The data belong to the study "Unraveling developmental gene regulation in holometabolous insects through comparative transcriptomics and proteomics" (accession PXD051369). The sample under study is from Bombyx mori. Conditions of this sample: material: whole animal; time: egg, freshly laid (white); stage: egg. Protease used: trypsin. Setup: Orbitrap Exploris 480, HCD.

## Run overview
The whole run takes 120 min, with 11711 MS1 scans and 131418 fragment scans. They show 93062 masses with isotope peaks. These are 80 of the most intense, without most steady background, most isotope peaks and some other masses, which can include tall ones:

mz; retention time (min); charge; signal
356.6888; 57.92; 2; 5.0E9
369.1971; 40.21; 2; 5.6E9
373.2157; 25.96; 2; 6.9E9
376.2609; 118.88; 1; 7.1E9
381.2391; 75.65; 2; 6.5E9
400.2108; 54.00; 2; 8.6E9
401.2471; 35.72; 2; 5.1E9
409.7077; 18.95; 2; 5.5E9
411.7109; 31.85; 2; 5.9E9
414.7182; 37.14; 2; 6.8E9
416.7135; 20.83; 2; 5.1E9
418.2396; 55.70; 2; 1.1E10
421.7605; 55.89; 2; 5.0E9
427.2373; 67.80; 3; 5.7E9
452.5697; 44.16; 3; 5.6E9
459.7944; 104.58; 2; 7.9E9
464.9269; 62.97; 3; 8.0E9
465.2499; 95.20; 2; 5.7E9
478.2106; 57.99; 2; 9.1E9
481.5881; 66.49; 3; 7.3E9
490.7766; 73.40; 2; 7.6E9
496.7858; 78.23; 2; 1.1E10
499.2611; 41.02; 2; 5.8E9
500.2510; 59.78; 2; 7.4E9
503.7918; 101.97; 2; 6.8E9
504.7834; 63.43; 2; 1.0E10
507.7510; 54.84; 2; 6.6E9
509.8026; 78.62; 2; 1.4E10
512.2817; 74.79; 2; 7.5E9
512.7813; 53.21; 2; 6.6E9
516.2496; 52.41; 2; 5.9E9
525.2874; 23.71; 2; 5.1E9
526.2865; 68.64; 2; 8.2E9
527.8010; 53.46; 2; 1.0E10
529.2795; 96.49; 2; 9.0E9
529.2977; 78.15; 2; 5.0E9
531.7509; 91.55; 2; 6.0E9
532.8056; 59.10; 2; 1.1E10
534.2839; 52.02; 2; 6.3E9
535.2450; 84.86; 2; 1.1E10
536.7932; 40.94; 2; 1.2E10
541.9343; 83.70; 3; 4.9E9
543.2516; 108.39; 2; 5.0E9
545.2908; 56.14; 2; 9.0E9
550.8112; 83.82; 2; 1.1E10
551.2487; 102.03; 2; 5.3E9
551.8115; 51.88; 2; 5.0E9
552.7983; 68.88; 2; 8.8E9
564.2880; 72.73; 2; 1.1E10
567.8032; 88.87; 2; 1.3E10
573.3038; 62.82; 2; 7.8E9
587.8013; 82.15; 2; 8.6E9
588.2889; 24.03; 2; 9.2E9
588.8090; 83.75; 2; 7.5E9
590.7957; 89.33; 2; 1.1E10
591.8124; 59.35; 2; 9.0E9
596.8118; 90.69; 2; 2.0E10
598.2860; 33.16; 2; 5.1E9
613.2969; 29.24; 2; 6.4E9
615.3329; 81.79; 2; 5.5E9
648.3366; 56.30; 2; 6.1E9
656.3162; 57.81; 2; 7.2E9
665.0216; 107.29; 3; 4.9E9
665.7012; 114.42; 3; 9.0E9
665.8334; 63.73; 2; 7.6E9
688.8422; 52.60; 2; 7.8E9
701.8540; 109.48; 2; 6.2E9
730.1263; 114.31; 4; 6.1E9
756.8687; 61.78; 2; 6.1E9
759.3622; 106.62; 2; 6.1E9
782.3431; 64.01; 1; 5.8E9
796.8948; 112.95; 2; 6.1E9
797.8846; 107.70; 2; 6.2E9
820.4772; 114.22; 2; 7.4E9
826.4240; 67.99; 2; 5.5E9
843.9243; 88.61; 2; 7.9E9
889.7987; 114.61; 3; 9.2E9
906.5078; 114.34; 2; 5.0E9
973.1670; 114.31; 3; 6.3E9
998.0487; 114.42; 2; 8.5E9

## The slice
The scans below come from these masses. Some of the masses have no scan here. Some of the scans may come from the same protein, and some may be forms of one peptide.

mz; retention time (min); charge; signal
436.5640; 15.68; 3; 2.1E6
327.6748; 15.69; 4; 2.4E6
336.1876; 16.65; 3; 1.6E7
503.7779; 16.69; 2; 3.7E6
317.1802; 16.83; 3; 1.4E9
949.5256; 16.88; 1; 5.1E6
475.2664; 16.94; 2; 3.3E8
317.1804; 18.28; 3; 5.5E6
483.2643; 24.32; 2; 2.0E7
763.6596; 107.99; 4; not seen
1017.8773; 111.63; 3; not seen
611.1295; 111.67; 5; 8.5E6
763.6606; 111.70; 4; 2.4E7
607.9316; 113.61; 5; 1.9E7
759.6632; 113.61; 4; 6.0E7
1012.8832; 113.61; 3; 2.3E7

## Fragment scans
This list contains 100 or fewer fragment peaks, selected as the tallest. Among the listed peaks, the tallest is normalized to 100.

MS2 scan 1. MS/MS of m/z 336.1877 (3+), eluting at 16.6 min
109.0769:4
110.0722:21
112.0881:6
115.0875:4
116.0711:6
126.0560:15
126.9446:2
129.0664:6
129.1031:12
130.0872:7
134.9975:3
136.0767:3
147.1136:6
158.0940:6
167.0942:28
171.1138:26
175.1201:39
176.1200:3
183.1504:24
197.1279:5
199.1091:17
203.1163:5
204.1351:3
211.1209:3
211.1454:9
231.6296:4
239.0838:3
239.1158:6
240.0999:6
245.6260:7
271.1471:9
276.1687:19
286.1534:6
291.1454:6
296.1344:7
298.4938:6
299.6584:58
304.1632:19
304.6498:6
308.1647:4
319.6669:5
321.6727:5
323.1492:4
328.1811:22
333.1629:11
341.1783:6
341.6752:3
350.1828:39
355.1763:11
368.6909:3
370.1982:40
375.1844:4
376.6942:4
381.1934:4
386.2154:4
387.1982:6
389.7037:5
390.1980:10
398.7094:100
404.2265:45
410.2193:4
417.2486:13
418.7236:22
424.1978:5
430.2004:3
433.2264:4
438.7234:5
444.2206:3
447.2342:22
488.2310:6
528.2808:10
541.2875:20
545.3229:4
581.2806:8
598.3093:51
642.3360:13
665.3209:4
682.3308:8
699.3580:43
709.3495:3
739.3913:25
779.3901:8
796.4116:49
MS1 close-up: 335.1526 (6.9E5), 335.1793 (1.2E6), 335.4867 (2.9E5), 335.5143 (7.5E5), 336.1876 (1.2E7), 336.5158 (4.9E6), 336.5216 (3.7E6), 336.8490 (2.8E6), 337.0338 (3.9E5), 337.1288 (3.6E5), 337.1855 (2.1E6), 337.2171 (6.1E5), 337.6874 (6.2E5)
Match: IPPTH(cam)QTR [likely]
Ion assignments:
m/z 398.7094: y6++
m/z 299.6584: y4++
m/z 598.3093: y4
m/z 796.4116: y6
m/z 404.2265: y3
m/z 699.3580: y5
m/z 175.1201: y1
m/z 350.1828: y5++
m/z 171.1138: int PT-CO
m/z 183.1504: a2
m/z 447.2342: y7++
m/z 110.0722: immonium H
m/z 276.1687: y2
m/z 199.1091: int PT
m/z 390.1980: y6-NH3++
m/z 211.1454: b2
m/z 682.3308: y5-NH3
m/z 779.3901: y6-NH3
m/z 581.2806: y4-NH3
m/z 341.1783: y5-H2O++
m/z 112.0881: immonium R-NH3
m/z 158.0940: y1-NH3
m/z 387.1982: y3-NH3
m/z 291.1454: y4-NH3++
m/z 298.4938: y7+++
m/z 389.7037: y6-H2O++
m/z 438.7234: y7-NH3++
m/z 424.1978: int TH(cam)Q
m/z 323.1492: int H(cam)Q
m/z 386.2154: y3-H2O

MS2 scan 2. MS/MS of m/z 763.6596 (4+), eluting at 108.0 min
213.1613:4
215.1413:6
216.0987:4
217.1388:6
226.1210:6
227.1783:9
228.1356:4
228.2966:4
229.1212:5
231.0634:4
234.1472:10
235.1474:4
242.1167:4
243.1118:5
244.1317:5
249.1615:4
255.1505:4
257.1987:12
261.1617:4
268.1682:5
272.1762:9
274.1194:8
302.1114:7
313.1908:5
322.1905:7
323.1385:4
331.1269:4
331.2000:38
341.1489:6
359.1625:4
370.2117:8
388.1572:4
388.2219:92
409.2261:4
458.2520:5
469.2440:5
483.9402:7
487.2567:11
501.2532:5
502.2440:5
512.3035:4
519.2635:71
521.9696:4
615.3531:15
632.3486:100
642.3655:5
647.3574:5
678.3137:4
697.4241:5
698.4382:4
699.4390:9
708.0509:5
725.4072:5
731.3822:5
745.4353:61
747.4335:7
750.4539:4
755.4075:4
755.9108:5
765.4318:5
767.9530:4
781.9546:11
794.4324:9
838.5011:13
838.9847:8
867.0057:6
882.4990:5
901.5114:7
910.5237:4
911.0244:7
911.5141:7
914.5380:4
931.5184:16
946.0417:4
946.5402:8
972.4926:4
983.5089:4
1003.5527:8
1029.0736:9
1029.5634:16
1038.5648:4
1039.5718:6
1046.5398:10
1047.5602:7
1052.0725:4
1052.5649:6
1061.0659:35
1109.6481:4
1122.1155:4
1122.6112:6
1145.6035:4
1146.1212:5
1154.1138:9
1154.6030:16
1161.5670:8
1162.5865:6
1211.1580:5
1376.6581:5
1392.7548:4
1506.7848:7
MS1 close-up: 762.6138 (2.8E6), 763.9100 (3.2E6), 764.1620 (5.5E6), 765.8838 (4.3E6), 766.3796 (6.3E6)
Match: DDKKKPVALLM(ox)HGLLGSADDWLLMGPSK [near certain]
Ion assignments:
m/z 632.3486: y6
m/z 388.2219: y4
m/z 519.2635: y5
m/z 745.4353: y7
m/z 331.2000: y3
m/z 1061.0659: b20++
m/z 931.5184: y8
m/z 615.3531: b5
m/z 838.5011: b15++
m/z 257.1987: int KK
m/z 781.9546: b14++
m/z 487.2567: b4
m/z 234.1472: y2
m/z 1046.5398: y9
m/z 1154.1138: b21++
m/z 227.1783: int LL
m/z 1003.5527: b19++
m/z 1161.5670: y10
m/z 946.5402: b18++ isotope
m/z 370.2117: y4-H2O
m/z 911.0244: b17++ isotope
m/z 483.9402: b13+++
m/z 901.5114: b17-H2O++
m/z 1052.5649: b20-NH3++
m/z 867.0057: b16++
m/z 341.1489: b3-H2O
m/z 1376.6581: y13
m/z 725.4072: b13++
m/z 313.1908: y3-H2O
m/z 268.1682: int PVA
m/z 501.2532: y5-H2O
m/z 244.1317: b4++
m/z 469.2440: b4-H2O
m/z 502.2440: y5-NH3
m/z 882.4990: b8
m/z 946.0417: b18++
m/z 242.1167: int GPS
m/z 972.4926: y18++
m/z 1145.6035: b21-NH3++
m/z 231.0634: b2
m/z 216.0987: int GSA
m/z 1392.7548: b12
m/z 359.1625: b3
m/z 910.5237: b17++
m/z 331.1269: int GSAD
m/z 1052.0725: b20-H2O++

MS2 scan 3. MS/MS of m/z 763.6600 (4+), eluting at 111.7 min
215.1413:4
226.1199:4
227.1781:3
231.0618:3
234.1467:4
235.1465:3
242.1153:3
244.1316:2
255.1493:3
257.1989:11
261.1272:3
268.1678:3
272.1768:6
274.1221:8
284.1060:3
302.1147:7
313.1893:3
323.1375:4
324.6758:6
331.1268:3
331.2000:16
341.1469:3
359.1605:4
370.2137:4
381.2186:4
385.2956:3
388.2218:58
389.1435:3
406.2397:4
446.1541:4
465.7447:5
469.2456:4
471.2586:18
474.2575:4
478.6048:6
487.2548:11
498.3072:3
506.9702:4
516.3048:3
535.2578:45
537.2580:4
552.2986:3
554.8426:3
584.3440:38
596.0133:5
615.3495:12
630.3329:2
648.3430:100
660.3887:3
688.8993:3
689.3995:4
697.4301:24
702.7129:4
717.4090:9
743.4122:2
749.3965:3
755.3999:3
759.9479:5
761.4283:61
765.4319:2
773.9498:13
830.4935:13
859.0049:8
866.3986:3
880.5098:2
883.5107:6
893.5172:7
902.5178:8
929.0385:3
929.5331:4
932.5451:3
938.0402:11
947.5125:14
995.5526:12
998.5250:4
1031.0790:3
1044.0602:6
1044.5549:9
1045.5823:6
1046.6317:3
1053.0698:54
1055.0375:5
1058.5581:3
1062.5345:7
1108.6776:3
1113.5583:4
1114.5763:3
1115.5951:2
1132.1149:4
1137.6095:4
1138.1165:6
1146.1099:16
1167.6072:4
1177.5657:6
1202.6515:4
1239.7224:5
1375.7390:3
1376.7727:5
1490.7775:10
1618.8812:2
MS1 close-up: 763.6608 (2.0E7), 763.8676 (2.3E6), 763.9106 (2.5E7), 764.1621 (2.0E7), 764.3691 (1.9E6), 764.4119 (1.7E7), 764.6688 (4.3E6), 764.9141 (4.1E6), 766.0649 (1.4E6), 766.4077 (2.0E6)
Same precursor as scan 2, but 4 min later. A modification may sit on another residue here, which would move the fragments between the two sites. The peaks in common include that scan's b2, b3, b4, b4++, b5, y2, y3 and y4.
Match: DDKKKPVALLMHGLLGSADDWLLM(ox)GPSK [near certain]
Ion assignments:
m/z 648.3430: y6
m/z 761.4283: y7
m/z 388.2218: y4
m/z 1053.0698: b20++
m/z 535.2578: y5
m/z 584.3440: y6-CH4SO
m/z 697.4301: y7-CH4SO
m/z 471.2586: y5-CH4SO
m/z 1146.1099: b21++
m/z 331.2000: y3
m/z 947.5125: y8
m/z 830.4935: b15++
m/z 773.9498: b14++
m/z 995.5526: b19++
m/z 615.3495: b5
m/z 257.1989: int KK
m/z 938.0402: b18++
m/z 487.2548: b4
m/z 1044.5549: b20-NH3++
m/z 717.4090: b13++
m/z 859.0049: b16++
m/z 902.5178: b17++
m/z 274.1221: int DW-CO
m/z 893.5172: b17-H2O++
m/z 302.1147: int DW
m/z 1062.5345: y9
m/z 1138.1165: b21-NH3++ isotope
m/z 478.6048: b13+++
m/z 1177.5657: y10
m/z 1044.0602: b20-H2O++
m/z 883.5107: y8-CH4SO
m/z 324.6758: y6++
m/z 1376.7727: b12
m/z 1239.7224: b11
m/z 465.7447: y8-NH3++
m/z 234.1467: y2
m/z 689.3995: b12++ isotope
m/z 1202.6515: b22++
m/z 929.5331: b18-NH3++
m/z 474.2575: y8++
m/z 469.2456: b4-H2O
m/z 359.1605: b3
m/z 370.2137: y4-H2O
m/z 381.2186: y7++
m/z 1137.6095: b21-NH3++
m/z 406.2397: b7++
m/z 341.1469: b3-H2O
m/z 554.8426: b10++
m/z 1108.6776: b10
m/z 516.3048: b14+++
m/z 242.1153: int GPS
m/z 498.3072: b9++
m/z 688.8993: b12++
m/z 231.0618: b2
m/z 313.1893: y3-H2O
m/z 227.1781: int LL
m/z 929.0385: b18-H2O++
m/z 385.2956: int KKK
m/z 268.1678: int PVA
m/z 331.1268: int GSAD
m/z 261.1272: int LM(ox)
m/z 743.4122: y7-H2O
m/z 630.3329: y6-H2O
m/z 244.1316: b4++
m/z 765.4319: b14-NH3++

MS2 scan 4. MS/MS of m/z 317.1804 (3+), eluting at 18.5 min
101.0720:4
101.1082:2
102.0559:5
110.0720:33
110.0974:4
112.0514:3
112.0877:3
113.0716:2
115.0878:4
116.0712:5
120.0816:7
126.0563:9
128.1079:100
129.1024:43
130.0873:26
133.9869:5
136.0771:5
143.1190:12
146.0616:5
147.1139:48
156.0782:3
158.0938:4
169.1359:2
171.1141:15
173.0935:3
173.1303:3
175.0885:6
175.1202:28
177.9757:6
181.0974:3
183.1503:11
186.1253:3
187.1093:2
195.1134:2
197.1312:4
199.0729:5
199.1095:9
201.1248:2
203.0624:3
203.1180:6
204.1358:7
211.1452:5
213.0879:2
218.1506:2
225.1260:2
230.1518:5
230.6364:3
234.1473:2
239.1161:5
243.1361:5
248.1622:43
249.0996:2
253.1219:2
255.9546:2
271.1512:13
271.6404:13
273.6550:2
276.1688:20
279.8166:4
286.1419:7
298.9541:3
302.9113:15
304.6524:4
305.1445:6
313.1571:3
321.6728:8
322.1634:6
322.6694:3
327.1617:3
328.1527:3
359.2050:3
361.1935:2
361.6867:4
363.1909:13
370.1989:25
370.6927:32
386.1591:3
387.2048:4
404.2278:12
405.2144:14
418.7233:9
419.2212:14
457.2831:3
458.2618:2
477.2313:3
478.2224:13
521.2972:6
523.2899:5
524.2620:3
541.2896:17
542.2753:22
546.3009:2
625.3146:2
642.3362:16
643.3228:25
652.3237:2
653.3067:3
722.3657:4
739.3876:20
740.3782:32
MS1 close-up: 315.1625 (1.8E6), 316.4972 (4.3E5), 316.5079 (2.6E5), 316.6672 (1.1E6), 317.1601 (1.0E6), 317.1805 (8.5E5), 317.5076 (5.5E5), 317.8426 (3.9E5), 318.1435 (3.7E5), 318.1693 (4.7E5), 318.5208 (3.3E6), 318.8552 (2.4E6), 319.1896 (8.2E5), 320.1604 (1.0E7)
Match: IPPTHQTR [near certain]
Ion assignments:
m/z 110.0720: immonium H
m/z 175.1202: y1
m/z 370.1989: y6++
m/z 276.1688: y2
m/z 739.3876: y6
m/z 541.2896: y4
m/z 642.3362: y5
m/z 271.1512: y4++
m/z 404.2278: y3
m/z 183.1503: a2
m/z 418.7233: y7++
m/z 321.6728: y5++
m/z 211.1452: b2
m/z 158.0938: y1-NH3
m/z 361.6867: y6-NH3++
m/z 722.3657: y6-NH3
m/z 101.0720: immonium Q
m/z 387.2048: y3-NH3
m/z 112.0877: immonium R-NH3
m/z 313.1571: y5-NH3++
m/z 524.2620: y4-NH3
m/z 361.1935: y6-H2O++
m/z 546.3009: b5
m/z 625.3146: y5-NH3
m/z 273.6550: b5++

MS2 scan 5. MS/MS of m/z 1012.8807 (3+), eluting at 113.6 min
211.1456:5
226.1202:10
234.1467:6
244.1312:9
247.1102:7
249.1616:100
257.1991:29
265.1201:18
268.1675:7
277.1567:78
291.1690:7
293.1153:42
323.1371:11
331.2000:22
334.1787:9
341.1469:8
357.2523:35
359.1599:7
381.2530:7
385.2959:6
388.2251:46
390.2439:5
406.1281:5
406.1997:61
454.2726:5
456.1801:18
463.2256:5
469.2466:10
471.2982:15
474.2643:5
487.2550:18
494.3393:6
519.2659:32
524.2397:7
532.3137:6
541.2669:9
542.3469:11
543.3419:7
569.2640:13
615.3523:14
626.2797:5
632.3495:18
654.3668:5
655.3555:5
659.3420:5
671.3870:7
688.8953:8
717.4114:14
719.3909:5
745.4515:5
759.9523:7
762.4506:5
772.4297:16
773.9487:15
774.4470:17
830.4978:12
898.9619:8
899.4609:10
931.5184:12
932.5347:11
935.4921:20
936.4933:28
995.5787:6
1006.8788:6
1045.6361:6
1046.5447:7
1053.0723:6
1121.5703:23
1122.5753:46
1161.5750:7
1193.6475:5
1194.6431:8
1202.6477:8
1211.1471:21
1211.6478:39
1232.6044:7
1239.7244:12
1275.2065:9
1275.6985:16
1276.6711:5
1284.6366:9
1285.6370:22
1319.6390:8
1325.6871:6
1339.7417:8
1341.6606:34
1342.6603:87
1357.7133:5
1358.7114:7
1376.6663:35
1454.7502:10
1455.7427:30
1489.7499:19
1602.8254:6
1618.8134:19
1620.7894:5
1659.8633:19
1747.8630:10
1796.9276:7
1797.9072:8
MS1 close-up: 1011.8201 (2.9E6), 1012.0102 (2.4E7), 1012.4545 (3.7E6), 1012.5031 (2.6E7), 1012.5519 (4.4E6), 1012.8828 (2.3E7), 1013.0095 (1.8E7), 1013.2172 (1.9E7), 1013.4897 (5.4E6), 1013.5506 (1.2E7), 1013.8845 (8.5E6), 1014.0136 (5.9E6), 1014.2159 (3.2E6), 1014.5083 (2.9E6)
Match: DDKKKPVALLMHGLLGSADDWLLMGPSK isolated at M+1 [near certain]
Ion assignments:
m/z 388.2251: y4
m/z 1211.6478: y23++ isotope
m/z 1376.6663: y13
m/z 519.2659: y5
m/z 331.2000: y3
m/z 1211.1471: y23++
m/z 1489.7499: y14
m/z 1659.8633: y16
m/z 487.2550: b4
m/z 632.3495: y6
m/z 774.4470: b14++ isotope
m/z 1275.6985: y24++ isotope
m/z 773.9487: b14++
m/z 717.4114: b13++
m/z 615.3523: b5
m/z 1239.7244: b11
m/z 931.5184: y8
m/z 830.4978: b15++
m/z 899.4609: y17++ isotope
m/z 469.2466: b4-H2O
m/z 1275.2065: y24++
m/z 244.1312: b4++
m/z 1202.6477: b22++
m/z 898.9619: y17++
m/z 1319.6390: y12
m/z 341.1469: b3-H2O
m/z 688.8953: b12++
m/z 1796.9276: y17
m/z 1232.6044: y11
m/z 359.1599: b3
m/z 381.2530: int PVAL
m/z 1046.5447: y9
m/z 268.1675: int PVA
m/z 1161.5750: y10
m/z 385.2959: int KKK
m/z 1602.8254: y15
m/z 234.1467: y2
m/z 1006.8788: precursor-NH3+++
m/z 494.3393: int PVALL
m/z 1053.0723: b20++
m/z 1193.6475: b22-H2O++

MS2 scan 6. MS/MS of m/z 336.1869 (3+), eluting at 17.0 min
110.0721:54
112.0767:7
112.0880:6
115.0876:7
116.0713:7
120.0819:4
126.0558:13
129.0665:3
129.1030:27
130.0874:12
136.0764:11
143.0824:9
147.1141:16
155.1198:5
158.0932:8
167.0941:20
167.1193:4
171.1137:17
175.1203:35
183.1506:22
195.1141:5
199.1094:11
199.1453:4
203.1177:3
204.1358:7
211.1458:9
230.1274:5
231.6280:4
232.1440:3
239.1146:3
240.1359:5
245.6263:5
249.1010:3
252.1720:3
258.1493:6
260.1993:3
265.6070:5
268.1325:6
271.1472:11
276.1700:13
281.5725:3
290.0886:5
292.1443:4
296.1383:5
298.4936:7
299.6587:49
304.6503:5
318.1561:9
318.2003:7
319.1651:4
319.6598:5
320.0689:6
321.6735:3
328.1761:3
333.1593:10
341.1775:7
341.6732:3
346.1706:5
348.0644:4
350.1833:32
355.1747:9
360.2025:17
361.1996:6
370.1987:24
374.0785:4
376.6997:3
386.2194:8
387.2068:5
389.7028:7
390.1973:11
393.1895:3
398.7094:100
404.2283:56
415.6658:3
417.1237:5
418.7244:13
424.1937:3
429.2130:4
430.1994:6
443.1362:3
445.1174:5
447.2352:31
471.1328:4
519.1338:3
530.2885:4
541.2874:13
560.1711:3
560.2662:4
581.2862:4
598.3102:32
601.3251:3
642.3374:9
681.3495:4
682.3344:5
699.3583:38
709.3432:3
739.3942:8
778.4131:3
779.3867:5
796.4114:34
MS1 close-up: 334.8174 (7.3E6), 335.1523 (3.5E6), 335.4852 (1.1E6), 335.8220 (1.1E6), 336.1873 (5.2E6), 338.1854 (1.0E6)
Compared with scan 4, this peptide measures about 57.02 Da heavier. Shared peaks include that scan's b2, y1, y2 and y3. Shifted by that mass, divided by the ion's charge: that scan's y4 to 598.3102, y4++ to 299.6587, y5 to 699.3583, y5++ to 350.1833, y6 to 796.4114.
Match: IPPTH(cam)QTR [likely]
Ion assignments:
m/z 398.7094: y6++
m/z 404.2283: y3
m/z 110.0721: immonium H
m/z 299.6587: y4++
m/z 699.3583: y5
m/z 175.1203: y1
m/z 796.4114: y6
m/z 350.1833: y5++
m/z 598.3102: y4
m/z 447.2352: y7++
m/z 183.1506: a2
m/z 171.1137: int PT-CO
m/z 276.1700: y2
m/z 199.1094: int PT
m/z 390.1973: y6-NH3++
m/z 211.1458: b2
m/z 158.0932: y1-NH3
m/z 386.2194: y3-H2O
m/z 389.7028: y6-H2O++
m/z 298.4936: y7+++
m/z 341.1775: y5-H2O++
m/z 112.0880: immonium R-NH3
m/z 779.3867: y6-NH3
m/z 195.1141: int PP
m/z 296.1383: int TH(cam)
m/z 682.3344: y5-NH3
m/z 681.3495: y5-H2O
m/z 581.2862: y4-NH3
m/z 167.1193: int PP-CO
m/z 341.6732: y5-NH3++
m/z 393.1895: int PTH(cam)
m/z 424.1937: int TH(cam)Q

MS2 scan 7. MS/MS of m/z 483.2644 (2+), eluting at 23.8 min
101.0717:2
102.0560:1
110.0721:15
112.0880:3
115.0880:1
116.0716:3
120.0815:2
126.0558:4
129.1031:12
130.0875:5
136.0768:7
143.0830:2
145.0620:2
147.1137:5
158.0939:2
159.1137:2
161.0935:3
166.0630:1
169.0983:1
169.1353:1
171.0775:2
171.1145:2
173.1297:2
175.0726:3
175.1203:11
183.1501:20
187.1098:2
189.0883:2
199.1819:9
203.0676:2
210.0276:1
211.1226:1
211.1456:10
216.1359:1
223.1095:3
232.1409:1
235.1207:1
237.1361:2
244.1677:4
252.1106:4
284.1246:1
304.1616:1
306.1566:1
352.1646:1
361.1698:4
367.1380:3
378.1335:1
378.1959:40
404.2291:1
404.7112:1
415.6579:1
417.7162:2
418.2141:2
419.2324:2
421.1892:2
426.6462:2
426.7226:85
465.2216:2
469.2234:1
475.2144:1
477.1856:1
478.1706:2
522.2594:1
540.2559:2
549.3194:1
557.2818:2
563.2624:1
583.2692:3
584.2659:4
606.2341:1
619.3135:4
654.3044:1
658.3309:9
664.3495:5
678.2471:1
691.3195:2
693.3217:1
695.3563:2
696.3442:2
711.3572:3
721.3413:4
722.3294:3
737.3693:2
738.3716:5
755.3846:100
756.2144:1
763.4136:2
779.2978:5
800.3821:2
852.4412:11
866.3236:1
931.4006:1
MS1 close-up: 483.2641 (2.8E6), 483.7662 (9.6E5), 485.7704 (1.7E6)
Against scan 4, the neutral mass is about 15.99 Da heavier. The peaks in common include scan 4's b2, y1 and y3. Shifted by that mass, divided by the ion's charge: that scan's y4 to 557.2818, y5 to 658.3309, y6 to 755.3846, y6++ to 378.1959, y7++ to 426.7226.
Match: IPPTH(ox)QTR [very likely]
Ion assignments:
m/z 755.3846: y6
m/z 426.7226: y7++
m/z 378.1959: y6++
m/z 183.1501: a2
m/z 110.0721: immonium H
m/z 175.1203: y1
m/z 852.4412: y7
m/z 211.1456: b2
m/z 658.3309: y5
m/z 112.0880: immonium R-NH3
m/z 418.2141: y7-NH3++
m/z 557.2818: y4
m/z 737.3693: y6-H2O
m/z 540.2559: y4-NH3
m/z 158.0939: y1-NH3
m/z 101.0717: immonium Q
m/z 417.7162: y7-H2O++
m/z 404.2291: y3
m/z 352.1646: int PTH(ox)

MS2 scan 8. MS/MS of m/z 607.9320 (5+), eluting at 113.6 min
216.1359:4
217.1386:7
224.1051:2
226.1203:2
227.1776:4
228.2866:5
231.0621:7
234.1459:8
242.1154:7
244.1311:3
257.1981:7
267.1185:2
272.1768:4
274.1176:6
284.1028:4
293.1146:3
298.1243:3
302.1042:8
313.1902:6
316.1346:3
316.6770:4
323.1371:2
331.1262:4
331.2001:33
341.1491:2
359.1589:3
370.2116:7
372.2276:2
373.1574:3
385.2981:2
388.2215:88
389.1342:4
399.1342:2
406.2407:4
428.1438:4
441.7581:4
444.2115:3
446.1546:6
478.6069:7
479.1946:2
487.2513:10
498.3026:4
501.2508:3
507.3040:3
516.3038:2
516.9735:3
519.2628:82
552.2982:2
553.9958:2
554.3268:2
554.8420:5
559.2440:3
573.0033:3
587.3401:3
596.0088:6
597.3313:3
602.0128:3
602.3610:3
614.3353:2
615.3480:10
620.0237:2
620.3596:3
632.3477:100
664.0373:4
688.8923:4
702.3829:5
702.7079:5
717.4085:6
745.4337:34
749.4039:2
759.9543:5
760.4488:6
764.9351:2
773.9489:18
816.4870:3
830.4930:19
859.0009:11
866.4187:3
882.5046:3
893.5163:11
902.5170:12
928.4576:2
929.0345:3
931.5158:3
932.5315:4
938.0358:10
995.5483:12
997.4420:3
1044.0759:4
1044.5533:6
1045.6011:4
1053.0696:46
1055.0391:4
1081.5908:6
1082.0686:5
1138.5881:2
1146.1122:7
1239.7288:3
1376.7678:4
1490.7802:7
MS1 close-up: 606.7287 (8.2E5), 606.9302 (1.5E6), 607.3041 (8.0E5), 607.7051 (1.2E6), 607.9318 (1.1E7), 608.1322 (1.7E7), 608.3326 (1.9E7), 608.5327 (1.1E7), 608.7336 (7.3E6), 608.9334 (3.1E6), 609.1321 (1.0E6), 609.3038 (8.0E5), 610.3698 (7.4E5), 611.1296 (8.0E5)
Compared with scan 2, this peptide measures about 15.99 Da lighter. Shared peaks include scan 2's b8, y2, y3, y4, y5, y6, y7 and y8. Shifted by that mass, divided by the ion's charge: that scan's b12 to 1376.7678, b13++ to 717.4085, b13+++ to 478.6069, b14++ to 773.9489, b15++ to 830.4930.
Match: DDKKKPVALLMHGLLGSADDWLLMGPSK [near certain]
Ion assignments:
m/z 632.3477: y6
m/z 388.2215: y4
m/z 519.2628: y5
m/z 1053.0696: b20++
m/z 745.4337: y7
m/z 331.2001: y3
m/z 830.4930: b15++
m/z 773.9489: b14++
m/z 995.5483: b19++
m/z 902.5170: b17++
m/z 893.5163: b17-H2O++
m/z 859.0009: b16++
m/z 938.0358: b18++
m/z 615.3480: b5
m/z 487.2513: b4
m/z 234.1459: y2
m/z 370.2116: y4-H2O
m/z 257.1981: int KK
m/z 231.0621: b2
m/z 242.1154: int GPS
m/z 478.6069: b13+++
m/z 1146.1122: b21++
m/z 717.4085: b13++
m/z 313.1902: y3-H2O
m/z 1044.5533: b20-NH3++
m/z 702.3829: b20+++
m/z 554.8420: b10++
m/z 316.6770: y6++
m/z 227.1776: int LL
m/z 498.3026: b9++
m/z 441.7581: b8++
m/z 331.1262: int GSAD
m/z 688.8923: b12++
m/z 664.0373: b19+++
m/z 1376.7678: b12
m/z 389.1342: int SADD
m/z 216.1359: y2-H2O
m/z 406.2407: b7++
m/z 1239.7288: b11
m/z 620.3596: b11++
m/z 602.0128: b17+++
m/z 929.0345: b18-H2O++
m/z 501.2508: y5-H2O
m/z 931.5158: y8
m/z 573.0033: b16+++
m/z 597.3313: b5-H2O
m/z 373.1574: int MGPS
m/z 882.5046: b8
m/z 244.1311: b4++
m/z 359.1589: b3
m/z 554.3268: b15+++ isotope
m/z 614.3353: y6-H2O
m/z 516.3038: b14+++
m/z 372.2276: int DKK
m/z 224.1051: int GPS-H2O
m/z 385.2981: int KKK
m/z 341.1491: b3-H2O
m/z 764.9351: b14-H2O++
m/z 553.9958: b15+++

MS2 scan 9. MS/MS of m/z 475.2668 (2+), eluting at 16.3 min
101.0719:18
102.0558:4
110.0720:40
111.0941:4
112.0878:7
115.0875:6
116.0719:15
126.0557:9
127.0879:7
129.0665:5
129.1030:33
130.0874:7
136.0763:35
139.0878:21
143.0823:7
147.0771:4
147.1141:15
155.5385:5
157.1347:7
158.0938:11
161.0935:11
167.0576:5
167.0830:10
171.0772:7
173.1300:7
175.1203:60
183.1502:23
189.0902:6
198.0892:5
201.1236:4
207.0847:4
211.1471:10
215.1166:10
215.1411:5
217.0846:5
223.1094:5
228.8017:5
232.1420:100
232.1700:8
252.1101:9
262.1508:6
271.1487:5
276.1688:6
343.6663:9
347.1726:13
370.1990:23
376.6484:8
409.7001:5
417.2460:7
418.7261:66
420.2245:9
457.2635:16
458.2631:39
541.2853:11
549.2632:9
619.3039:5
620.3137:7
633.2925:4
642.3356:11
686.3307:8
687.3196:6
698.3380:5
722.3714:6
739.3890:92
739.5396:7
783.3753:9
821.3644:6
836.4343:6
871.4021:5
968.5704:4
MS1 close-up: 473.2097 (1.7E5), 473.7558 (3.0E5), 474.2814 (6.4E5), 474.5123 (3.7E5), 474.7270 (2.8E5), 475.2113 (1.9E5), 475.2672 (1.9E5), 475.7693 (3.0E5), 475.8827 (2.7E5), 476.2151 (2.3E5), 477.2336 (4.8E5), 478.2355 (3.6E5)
The same neutral mass as scan 4, in a different charge state, but 2 min earlier. Recurring here: scan 4's y1, y2, y4, y4++, y5, y6, y6++ and y7++.
Match: IPPTHQTR [near certain]
Ion assignments:
m/z 739.3890: y6
m/z 418.7261: y7++
m/z 175.1203: y1
m/z 110.0720: immonium H
m/z 370.1990: y6++
m/z 183.1502: a2
m/z 101.0719: immonium Q
m/z 642.3356: y5
m/z 541.2853: y4
m/z 158.0938: y1-NH3
m/z 211.1471: b2
m/z 112.0878: immonium R-NH3
m/z 722.3714: y6-NH3
m/z 836.4343: y7
m/z 276.1688: y2
m/z 271.1487: y4++

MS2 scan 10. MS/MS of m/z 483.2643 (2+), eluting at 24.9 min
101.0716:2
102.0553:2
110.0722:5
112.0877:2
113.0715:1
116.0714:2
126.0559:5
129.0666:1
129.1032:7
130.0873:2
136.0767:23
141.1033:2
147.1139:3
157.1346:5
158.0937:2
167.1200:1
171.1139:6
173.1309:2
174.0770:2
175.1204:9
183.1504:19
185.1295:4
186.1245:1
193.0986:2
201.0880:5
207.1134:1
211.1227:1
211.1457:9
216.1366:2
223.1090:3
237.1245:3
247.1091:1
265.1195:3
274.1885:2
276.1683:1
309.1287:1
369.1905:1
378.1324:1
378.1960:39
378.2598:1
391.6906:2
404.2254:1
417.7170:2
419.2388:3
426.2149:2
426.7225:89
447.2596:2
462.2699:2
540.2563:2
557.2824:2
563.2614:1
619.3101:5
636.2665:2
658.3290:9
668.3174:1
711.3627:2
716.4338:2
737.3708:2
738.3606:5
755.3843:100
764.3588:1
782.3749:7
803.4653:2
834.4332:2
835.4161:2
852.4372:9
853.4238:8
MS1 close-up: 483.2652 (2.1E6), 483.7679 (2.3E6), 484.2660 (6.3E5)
Same precursor as scan 7. The peaks in common include scan 7's y1, y3, y4, y5, y6, y6++, y7 and y7++.
Match: IPPTH(ox)QTR [likely]
Ion assignments:
m/z 755.3843: y6
m/z 426.7225: y7++
m/z 378.1960: y6++
m/z 183.1504: a2
m/z 175.1204: y1
m/z 852.4372: y7
m/z 211.1457: b2
m/z 658.3290: y5
m/z 738.3606: y6-NH3
m/z 110.0722: immonium H
m/z 737.3708: y6-H2O
m/z 417.7170: y7-H2O++
m/z 112.0877: immonium R-NH3
m/z 557.2824: y4
m/z 158.0937: y1-NH3
m/z 101.0716: immonium Q
m/z 540.2563: y4-NH3
m/z 835.4161: y7-NH3
m/z 834.4332: y7-H2O
m/z 369.1905: y6-H2O++
m/z 276.1683: y2
m/z 404.2254: y3

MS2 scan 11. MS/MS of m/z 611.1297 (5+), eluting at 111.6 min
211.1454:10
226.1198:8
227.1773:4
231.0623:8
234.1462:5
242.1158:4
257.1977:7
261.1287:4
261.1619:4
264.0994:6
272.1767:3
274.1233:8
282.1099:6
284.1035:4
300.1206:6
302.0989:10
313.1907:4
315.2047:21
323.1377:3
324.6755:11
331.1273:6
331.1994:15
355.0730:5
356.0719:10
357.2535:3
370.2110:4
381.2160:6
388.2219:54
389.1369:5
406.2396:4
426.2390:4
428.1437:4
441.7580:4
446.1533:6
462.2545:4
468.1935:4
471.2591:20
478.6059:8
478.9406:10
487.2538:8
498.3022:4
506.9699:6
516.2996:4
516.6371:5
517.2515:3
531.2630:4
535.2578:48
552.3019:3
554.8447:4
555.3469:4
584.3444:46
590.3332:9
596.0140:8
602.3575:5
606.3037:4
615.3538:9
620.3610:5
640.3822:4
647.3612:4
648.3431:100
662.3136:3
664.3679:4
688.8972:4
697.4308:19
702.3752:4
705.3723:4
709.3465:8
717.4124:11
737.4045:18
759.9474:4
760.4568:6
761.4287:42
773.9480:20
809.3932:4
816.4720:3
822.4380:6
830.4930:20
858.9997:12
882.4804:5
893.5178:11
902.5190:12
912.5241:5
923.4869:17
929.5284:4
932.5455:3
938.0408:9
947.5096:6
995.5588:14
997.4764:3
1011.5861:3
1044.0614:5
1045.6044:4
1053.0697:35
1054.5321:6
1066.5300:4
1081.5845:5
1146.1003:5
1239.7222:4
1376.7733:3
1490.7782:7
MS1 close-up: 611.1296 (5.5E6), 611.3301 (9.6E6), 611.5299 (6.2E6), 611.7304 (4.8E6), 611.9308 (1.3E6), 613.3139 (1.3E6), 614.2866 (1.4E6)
The same neutral mass as scan 3, in a different charge state and at about the same time. Shared peaks include that scan's y3, y4, y5, y6, y6++, y7, y7++ and y8.
Match: DDKKKPVALLMHGLLGSADDWLLM(ox)GPSK [near certain]
Ion assignments:
m/z 648.3431: y6
m/z 388.2219: y4
m/z 535.2578: y5
m/z 584.3444: y6-CH4SO
m/z 761.4287: y7
m/z 1053.0697: b20++
m/z 773.9480: b14++
m/z 830.4930: b15++
m/z 471.2591: y5-CH4SO
m/z 697.4308: y7-CH4SO
m/z 331.1994: y3
m/z 995.5588: b19++
m/z 902.5190: b17++
m/z 858.9997: b16++
m/z 893.5178: b17-H2O++
m/z 717.4124: b13++
m/z 324.6755: y6++
m/z 478.9406: b13+++ isotope
m/z 302.0989: int ADD
m/z 938.0408: b18++
m/z 615.3538: b5
m/z 487.2538: b4
m/z 478.6059: b13+++
m/z 231.0623: b2
m/z 257.1977: int KK
m/z 331.1273: int GSAD
m/z 381.2160: y7++
m/z 947.5096: y8
m/z 1044.0614: b20-H2O++
m/z 1146.1003: b21++
m/z 234.1462: y2
m/z 516.6371: b14+++ isotope
m/z 620.3610: b11++
m/z 261.1287: int LM(ox)
m/z 370.2110: y4-H2O
m/z 516.2996: b14+++
m/z 498.3022: b9++
m/z 406.2396: b7++
m/z 688.8972: b12++
m/z 929.5284: b18-NH3++
m/z 702.3752: b20+++
m/z 555.3469: b10++ isotope
m/z 227.1773: int LL
m/z 313.1907: y3-H2O
m/z 242.1158: int GPS
m/z 1239.7222: b11
m/z 554.8447: b10++
m/z 441.7580: b8++
m/z 1376.7733: b12
m/z 517.2515: y5-H2O

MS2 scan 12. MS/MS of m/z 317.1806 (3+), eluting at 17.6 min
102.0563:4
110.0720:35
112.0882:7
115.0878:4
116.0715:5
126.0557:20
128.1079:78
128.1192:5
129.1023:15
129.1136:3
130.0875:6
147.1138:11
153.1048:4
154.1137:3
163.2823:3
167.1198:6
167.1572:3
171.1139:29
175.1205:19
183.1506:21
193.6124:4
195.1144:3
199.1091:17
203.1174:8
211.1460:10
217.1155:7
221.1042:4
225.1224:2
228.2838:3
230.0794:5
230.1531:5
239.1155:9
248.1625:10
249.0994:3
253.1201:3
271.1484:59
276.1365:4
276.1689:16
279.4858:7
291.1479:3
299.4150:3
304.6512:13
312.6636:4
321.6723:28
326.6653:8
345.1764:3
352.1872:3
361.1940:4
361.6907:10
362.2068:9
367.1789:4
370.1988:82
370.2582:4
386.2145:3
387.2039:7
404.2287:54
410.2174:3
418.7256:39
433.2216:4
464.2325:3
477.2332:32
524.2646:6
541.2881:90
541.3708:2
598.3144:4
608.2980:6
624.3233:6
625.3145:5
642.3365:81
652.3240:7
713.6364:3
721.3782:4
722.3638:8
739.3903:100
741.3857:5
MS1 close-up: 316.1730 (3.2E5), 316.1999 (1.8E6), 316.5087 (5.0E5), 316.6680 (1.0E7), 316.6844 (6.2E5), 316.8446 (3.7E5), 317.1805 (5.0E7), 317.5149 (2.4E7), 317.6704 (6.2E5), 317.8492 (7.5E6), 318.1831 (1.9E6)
The same precursor as scan 4. The peaks in common include scan 4's y3, y4, y4++, y5, y5++, y6, y6++ and y7++.
Match: IPPTHQTR [near certain]
Ion assignments:
m/z 739.3903: y6
m/z 541.2881: y4
m/z 370.1988: y6++
m/z 642.3365: y5
m/z 271.1484: y4++
m/z 404.2287: y3
m/z 418.7256: y7++
m/z 110.0720: immonium H
m/z 171.1139: int PT-CO
m/z 321.6723: y5++
m/z 183.1506: a2
m/z 175.1205: y1
m/z 199.1091: int PT
m/z 276.1689: y2
m/z 211.1460: b2
m/z 239.1155: int TH
m/z 722.3638: y6-NH3
m/z 279.4858: y7+++
m/z 387.2039: y3-NH3
m/z 112.0882: immonium R-NH3
m/z 524.2646: y4-NH3
m/z 167.1198: int PP-CO
m/z 624.3233: y5-H2O
m/z 625.3145: y5-NH3
m/z 193.6124: y3-H2O++
m/z 361.1940: y6-H2O++
m/z 312.6636: y5-H2O++
m/z 721.3782: y6-H2O
m/z 221.1042: int TH-H2O
m/z 433.2216: int PPTH
m/z 464.2325: int PTHQ
m/z 129.1136: immonium R
m/z 195.1144: int PP
m/z 386.2145: y3-H2O

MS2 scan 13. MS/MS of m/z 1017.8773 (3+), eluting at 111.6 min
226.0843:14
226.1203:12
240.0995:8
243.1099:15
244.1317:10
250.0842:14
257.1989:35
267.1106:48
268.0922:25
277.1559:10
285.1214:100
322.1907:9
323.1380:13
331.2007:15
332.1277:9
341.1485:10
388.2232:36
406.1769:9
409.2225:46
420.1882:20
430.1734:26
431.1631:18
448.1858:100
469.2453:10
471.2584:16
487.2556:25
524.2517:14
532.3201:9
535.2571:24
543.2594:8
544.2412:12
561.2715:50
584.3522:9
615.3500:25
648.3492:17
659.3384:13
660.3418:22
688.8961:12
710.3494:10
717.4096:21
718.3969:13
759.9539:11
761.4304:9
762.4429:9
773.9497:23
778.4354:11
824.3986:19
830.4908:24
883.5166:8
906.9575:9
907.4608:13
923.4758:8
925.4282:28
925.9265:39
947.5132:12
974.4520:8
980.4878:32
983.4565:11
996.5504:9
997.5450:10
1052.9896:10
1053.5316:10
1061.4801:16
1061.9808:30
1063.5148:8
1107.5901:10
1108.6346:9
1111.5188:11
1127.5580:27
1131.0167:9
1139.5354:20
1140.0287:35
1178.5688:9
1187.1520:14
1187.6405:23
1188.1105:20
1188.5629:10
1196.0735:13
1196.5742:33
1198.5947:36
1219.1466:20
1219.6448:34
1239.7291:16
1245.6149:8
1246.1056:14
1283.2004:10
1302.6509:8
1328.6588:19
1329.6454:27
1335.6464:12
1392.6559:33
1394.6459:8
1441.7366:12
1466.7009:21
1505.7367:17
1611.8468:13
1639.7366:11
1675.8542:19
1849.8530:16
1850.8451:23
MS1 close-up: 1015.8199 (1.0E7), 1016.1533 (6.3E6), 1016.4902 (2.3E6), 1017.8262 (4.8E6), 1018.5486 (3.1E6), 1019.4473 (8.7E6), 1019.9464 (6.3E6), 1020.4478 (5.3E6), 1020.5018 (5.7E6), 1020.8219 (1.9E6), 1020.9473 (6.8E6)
The same neutral mass as scan 2, in a different charge state, but 4 min later. A modification may sit on another residue here, which would move the fragments between the two sites. Recurring here: scan 2's b4, b4++, b5, y3 and y4.
Match: DDKKKPVALLMHGLLGSADDWLLM(ox)GPSK [near certain]
Ion assignments:
m/z 388.2232: y4
m/z 1219.6448: y23++ isotope
m/z 1392.6559: y13
m/z 487.2556: b4
m/z 615.3500: b5
m/z 535.2571: y5
m/z 830.4908: b15++
m/z 773.9497: b14++
m/z 717.4096: b13++
m/z 1219.1466: y23++
m/z 1328.6588: y13-CH4SO
m/z 1675.8542: y16
m/z 648.3492: y6
m/z 1505.7367: y14
m/z 1239.7291: b11
m/z 471.2584: y5-CH4SO
m/z 331.2007: y3
m/z 1187.1520: y23-CH4SO++
m/z 1611.8468: y16-CH4SO
m/z 907.4608: y17++ isotope
m/z 947.5132: y8
m/z 688.8961: b12++
m/z 1335.6464: y12
m/z 469.2453: b4-H2O
m/z 1283.2004: y24++
m/z 244.1317: b4++
m/z 341.1485: b3-H2O
m/z 996.5504: precursor-CH4SO+++
m/z 761.4304: y7
m/z 906.9575: y17++
m/z 883.5166: y8-CH4SO

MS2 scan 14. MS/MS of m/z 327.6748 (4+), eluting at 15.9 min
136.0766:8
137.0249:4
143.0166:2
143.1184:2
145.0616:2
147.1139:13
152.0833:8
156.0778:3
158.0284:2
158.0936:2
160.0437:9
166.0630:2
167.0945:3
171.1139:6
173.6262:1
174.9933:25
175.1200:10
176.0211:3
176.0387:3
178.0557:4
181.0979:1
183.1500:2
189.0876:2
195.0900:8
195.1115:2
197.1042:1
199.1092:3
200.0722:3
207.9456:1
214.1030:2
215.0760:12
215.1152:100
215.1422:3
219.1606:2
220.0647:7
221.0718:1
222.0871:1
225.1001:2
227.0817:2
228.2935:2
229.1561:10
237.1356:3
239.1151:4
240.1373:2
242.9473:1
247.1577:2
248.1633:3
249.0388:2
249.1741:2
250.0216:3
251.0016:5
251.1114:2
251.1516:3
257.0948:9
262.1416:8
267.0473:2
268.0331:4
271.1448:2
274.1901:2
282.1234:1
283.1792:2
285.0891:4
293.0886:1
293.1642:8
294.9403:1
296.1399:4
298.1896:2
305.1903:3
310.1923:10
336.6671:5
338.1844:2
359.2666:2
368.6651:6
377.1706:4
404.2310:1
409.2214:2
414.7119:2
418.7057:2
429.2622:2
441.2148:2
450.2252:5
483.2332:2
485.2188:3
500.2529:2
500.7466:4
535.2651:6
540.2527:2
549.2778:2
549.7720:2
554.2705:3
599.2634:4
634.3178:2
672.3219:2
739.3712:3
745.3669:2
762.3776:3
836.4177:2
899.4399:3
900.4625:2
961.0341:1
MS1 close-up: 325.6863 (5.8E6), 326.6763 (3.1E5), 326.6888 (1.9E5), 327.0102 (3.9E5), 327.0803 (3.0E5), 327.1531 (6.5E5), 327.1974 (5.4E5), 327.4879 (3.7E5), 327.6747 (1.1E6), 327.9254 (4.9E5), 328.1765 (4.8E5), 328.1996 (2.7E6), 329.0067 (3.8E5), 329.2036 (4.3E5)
Relative to scan 12, the neutral mass is about 358.15 Da heavier. Moved by the same mass, divided by the ion's charge: scan 12's y2 to 634.3178 (y5 here), y3 to 762.3776 (y6 here), y4 to 899.4399 (y7 here), y4++ to 450.2252 (y7++ here), y5++ to 500.7466 (y8++ here).
Match: IPPTHQTRDDK [very likely]
Ion assignments:
m/z 147.1139: y1
m/z 262.1416: y2
m/z 450.2252: y7++
m/z 500.7466: y8++
m/z 377.1706: y3
m/z 762.3776: y6
m/z 899.4399: y7
m/z 634.3178: y5
m/z 549.2778: y9++
m/z 189.0876: y3++
m/z 441.2148: y7-H2O++
m/z 745.3669: y6-NH3
m/z 183.1500: a2

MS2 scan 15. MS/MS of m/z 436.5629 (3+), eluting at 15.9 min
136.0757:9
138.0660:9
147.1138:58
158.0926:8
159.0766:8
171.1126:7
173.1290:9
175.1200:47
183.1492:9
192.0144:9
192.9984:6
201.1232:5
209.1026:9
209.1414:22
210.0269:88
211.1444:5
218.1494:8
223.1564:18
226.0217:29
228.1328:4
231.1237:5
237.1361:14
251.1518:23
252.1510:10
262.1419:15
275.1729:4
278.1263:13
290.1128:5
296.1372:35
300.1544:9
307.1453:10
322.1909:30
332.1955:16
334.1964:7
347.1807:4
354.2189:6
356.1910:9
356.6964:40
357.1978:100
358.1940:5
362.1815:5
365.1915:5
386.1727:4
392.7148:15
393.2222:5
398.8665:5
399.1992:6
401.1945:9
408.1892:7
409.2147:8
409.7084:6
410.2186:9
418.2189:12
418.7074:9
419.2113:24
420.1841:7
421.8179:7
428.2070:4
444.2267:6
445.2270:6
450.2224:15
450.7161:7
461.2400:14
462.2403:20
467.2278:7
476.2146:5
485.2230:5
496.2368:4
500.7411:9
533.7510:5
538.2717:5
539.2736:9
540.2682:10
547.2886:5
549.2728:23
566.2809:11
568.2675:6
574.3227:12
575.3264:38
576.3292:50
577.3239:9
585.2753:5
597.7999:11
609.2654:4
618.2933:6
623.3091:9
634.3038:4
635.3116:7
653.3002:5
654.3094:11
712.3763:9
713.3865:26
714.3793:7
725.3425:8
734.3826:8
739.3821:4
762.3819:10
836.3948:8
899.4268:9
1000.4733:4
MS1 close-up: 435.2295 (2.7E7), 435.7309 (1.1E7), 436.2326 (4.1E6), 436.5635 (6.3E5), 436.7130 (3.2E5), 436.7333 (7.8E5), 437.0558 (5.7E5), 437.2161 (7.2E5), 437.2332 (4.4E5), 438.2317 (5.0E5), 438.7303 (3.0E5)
The same neutral mass as scan 14, at another charge and at about the same time. The peaks in common include scan 14's y1, y2, y5, y6, y7, y7++, y8++ and y9++.
Match: IPPTHQTRDDK [very likely]
Ion assignments:
m/z 147.1138: y1
m/z 549.2728: y9++
m/z 450.2224: y7++
m/z 262.1419: y2
m/z 597.7999: y10++
m/z 762.3819: y6
m/z 540.2682: y9-H2O++
m/z 183.1492: a2
m/z 500.7411: y8++
m/z 899.4268: y7
m/z 399.1992: y10+++ isotope
m/z 398.8665: y10+++
m/z 211.1444: b2
m/z 1000.4733: y8
m/z 634.3038: y5

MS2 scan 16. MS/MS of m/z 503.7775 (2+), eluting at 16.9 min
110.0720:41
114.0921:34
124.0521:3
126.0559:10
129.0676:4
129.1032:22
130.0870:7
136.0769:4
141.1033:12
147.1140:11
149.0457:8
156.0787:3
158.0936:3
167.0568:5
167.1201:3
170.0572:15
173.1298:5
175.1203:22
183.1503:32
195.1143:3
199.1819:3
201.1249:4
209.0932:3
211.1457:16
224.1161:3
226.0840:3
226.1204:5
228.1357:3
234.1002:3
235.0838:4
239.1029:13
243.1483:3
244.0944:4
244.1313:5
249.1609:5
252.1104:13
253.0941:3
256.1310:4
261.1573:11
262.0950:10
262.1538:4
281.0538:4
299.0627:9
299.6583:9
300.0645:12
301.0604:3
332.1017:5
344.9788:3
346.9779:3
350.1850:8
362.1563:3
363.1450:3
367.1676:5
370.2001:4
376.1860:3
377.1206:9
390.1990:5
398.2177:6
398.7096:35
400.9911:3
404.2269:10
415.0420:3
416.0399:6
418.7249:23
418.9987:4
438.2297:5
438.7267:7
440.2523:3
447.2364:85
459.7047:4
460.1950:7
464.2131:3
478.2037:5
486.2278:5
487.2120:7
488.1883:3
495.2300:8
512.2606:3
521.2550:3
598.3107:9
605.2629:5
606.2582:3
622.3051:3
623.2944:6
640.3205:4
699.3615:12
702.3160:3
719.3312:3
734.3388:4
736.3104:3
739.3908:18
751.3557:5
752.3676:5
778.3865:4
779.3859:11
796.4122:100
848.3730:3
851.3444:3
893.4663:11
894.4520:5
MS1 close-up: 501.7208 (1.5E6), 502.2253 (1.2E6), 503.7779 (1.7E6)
Against scan 12, the neutral mass is about 57.02 Da heavier. The peaks in common include scan 12's b2, y1 and y3. Shifted by that mass, divided by the ion's charge: that scan's y4 to 598.3107, y4++ to 299.6583, y5 to 699.3615, y5++ to 350.1850, y6 to 796.4122.
Match: IPPTH(cam)QTR [very likely]
Ion assignments:
m/z 796.4122: y6
m/z 447.2364: y7++
m/z 110.0720: immonium H
m/z 398.7096: y6++
m/z 183.1503: a2
m/z 175.1203: y1
m/z 211.1457: b2
m/z 699.3615: y5
m/z 779.3859: y6-NH3
m/z 893.4663: y7
m/z 404.2269: y3
m/z 598.3107: y4
m/z 299.6583: y4++
m/z 350.1850: y5++
m/z 438.7267: y7-NH3++
m/z 390.1990: y6-NH3++
m/z 438.2297: y7-H2O++
m/z 167.1201: int PP-CO
m/z 158.0936: y1-NH3
m/z 195.1143: int PP

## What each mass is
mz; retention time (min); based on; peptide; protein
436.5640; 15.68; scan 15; IPPTHQTRDDK; Egg-specific protein (Q17219)
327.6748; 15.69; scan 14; IPPTHQTRDDK; Egg-specific protein (Q17219)
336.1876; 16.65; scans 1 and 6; IPPTH(cam)QTR (uncertain); Egg-specific protein (Q17219), if the peptide is right
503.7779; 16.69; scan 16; IPPTH(cam)QTR; Egg-specific protein (Q17219)
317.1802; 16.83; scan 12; IPPTHQTR; Egg-specific protein (Q17219)
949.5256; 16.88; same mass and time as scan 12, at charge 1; IPPTHQTR; Egg-specific protein (Q17219)
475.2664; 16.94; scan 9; IPPTHQTR; Egg-specific protein (Q17219)
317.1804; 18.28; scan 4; IPPTHQTR; Egg-specific protein (Q17219)
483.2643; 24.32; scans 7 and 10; IPPTH(ox)QTR; Egg-specific protein (Q17219)
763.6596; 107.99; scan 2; DDKKKPVALLM(ox)HGLLGSADDWLLMGPSK; Egg-specific protein (Q17219)
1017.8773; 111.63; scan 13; DDKKKPVALLMHGLLGSADDWLLM(ox)GPSK; Egg-specific protein (Q17219)
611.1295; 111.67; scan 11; DDKKKPVALLMHGLLGSADDWLLM(ox)GPSK; Egg-specific protein (Q17219)
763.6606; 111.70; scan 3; DDKKKPVALLMHGLLGSADDWLLM(ox)GPSK; Egg-specific protein (Q17219)
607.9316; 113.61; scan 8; DDKKKPVALLMHGLLGSADDWLLMGPSK; Egg-specific protein (Q17219)
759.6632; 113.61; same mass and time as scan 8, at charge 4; DDKKKPVALLMHGLLGSADDWLLMGPSK; Egg-specific protein (Q17219)
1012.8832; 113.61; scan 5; DDKKKPVALLMHGLLGSADDWLLMGPSK isolated at M+1; Egg-specific protein (Q17219)

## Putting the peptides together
- Scans 2, 3, 4, 5, 7, 8, 9, 11, 12, 13, 14, 15 and 16: 3 peptides of Egg-specific protein (693022, Q17219). These scans cover residues 221-256 of its 559 residues. Scans 1, 6 and 10 may belong here too.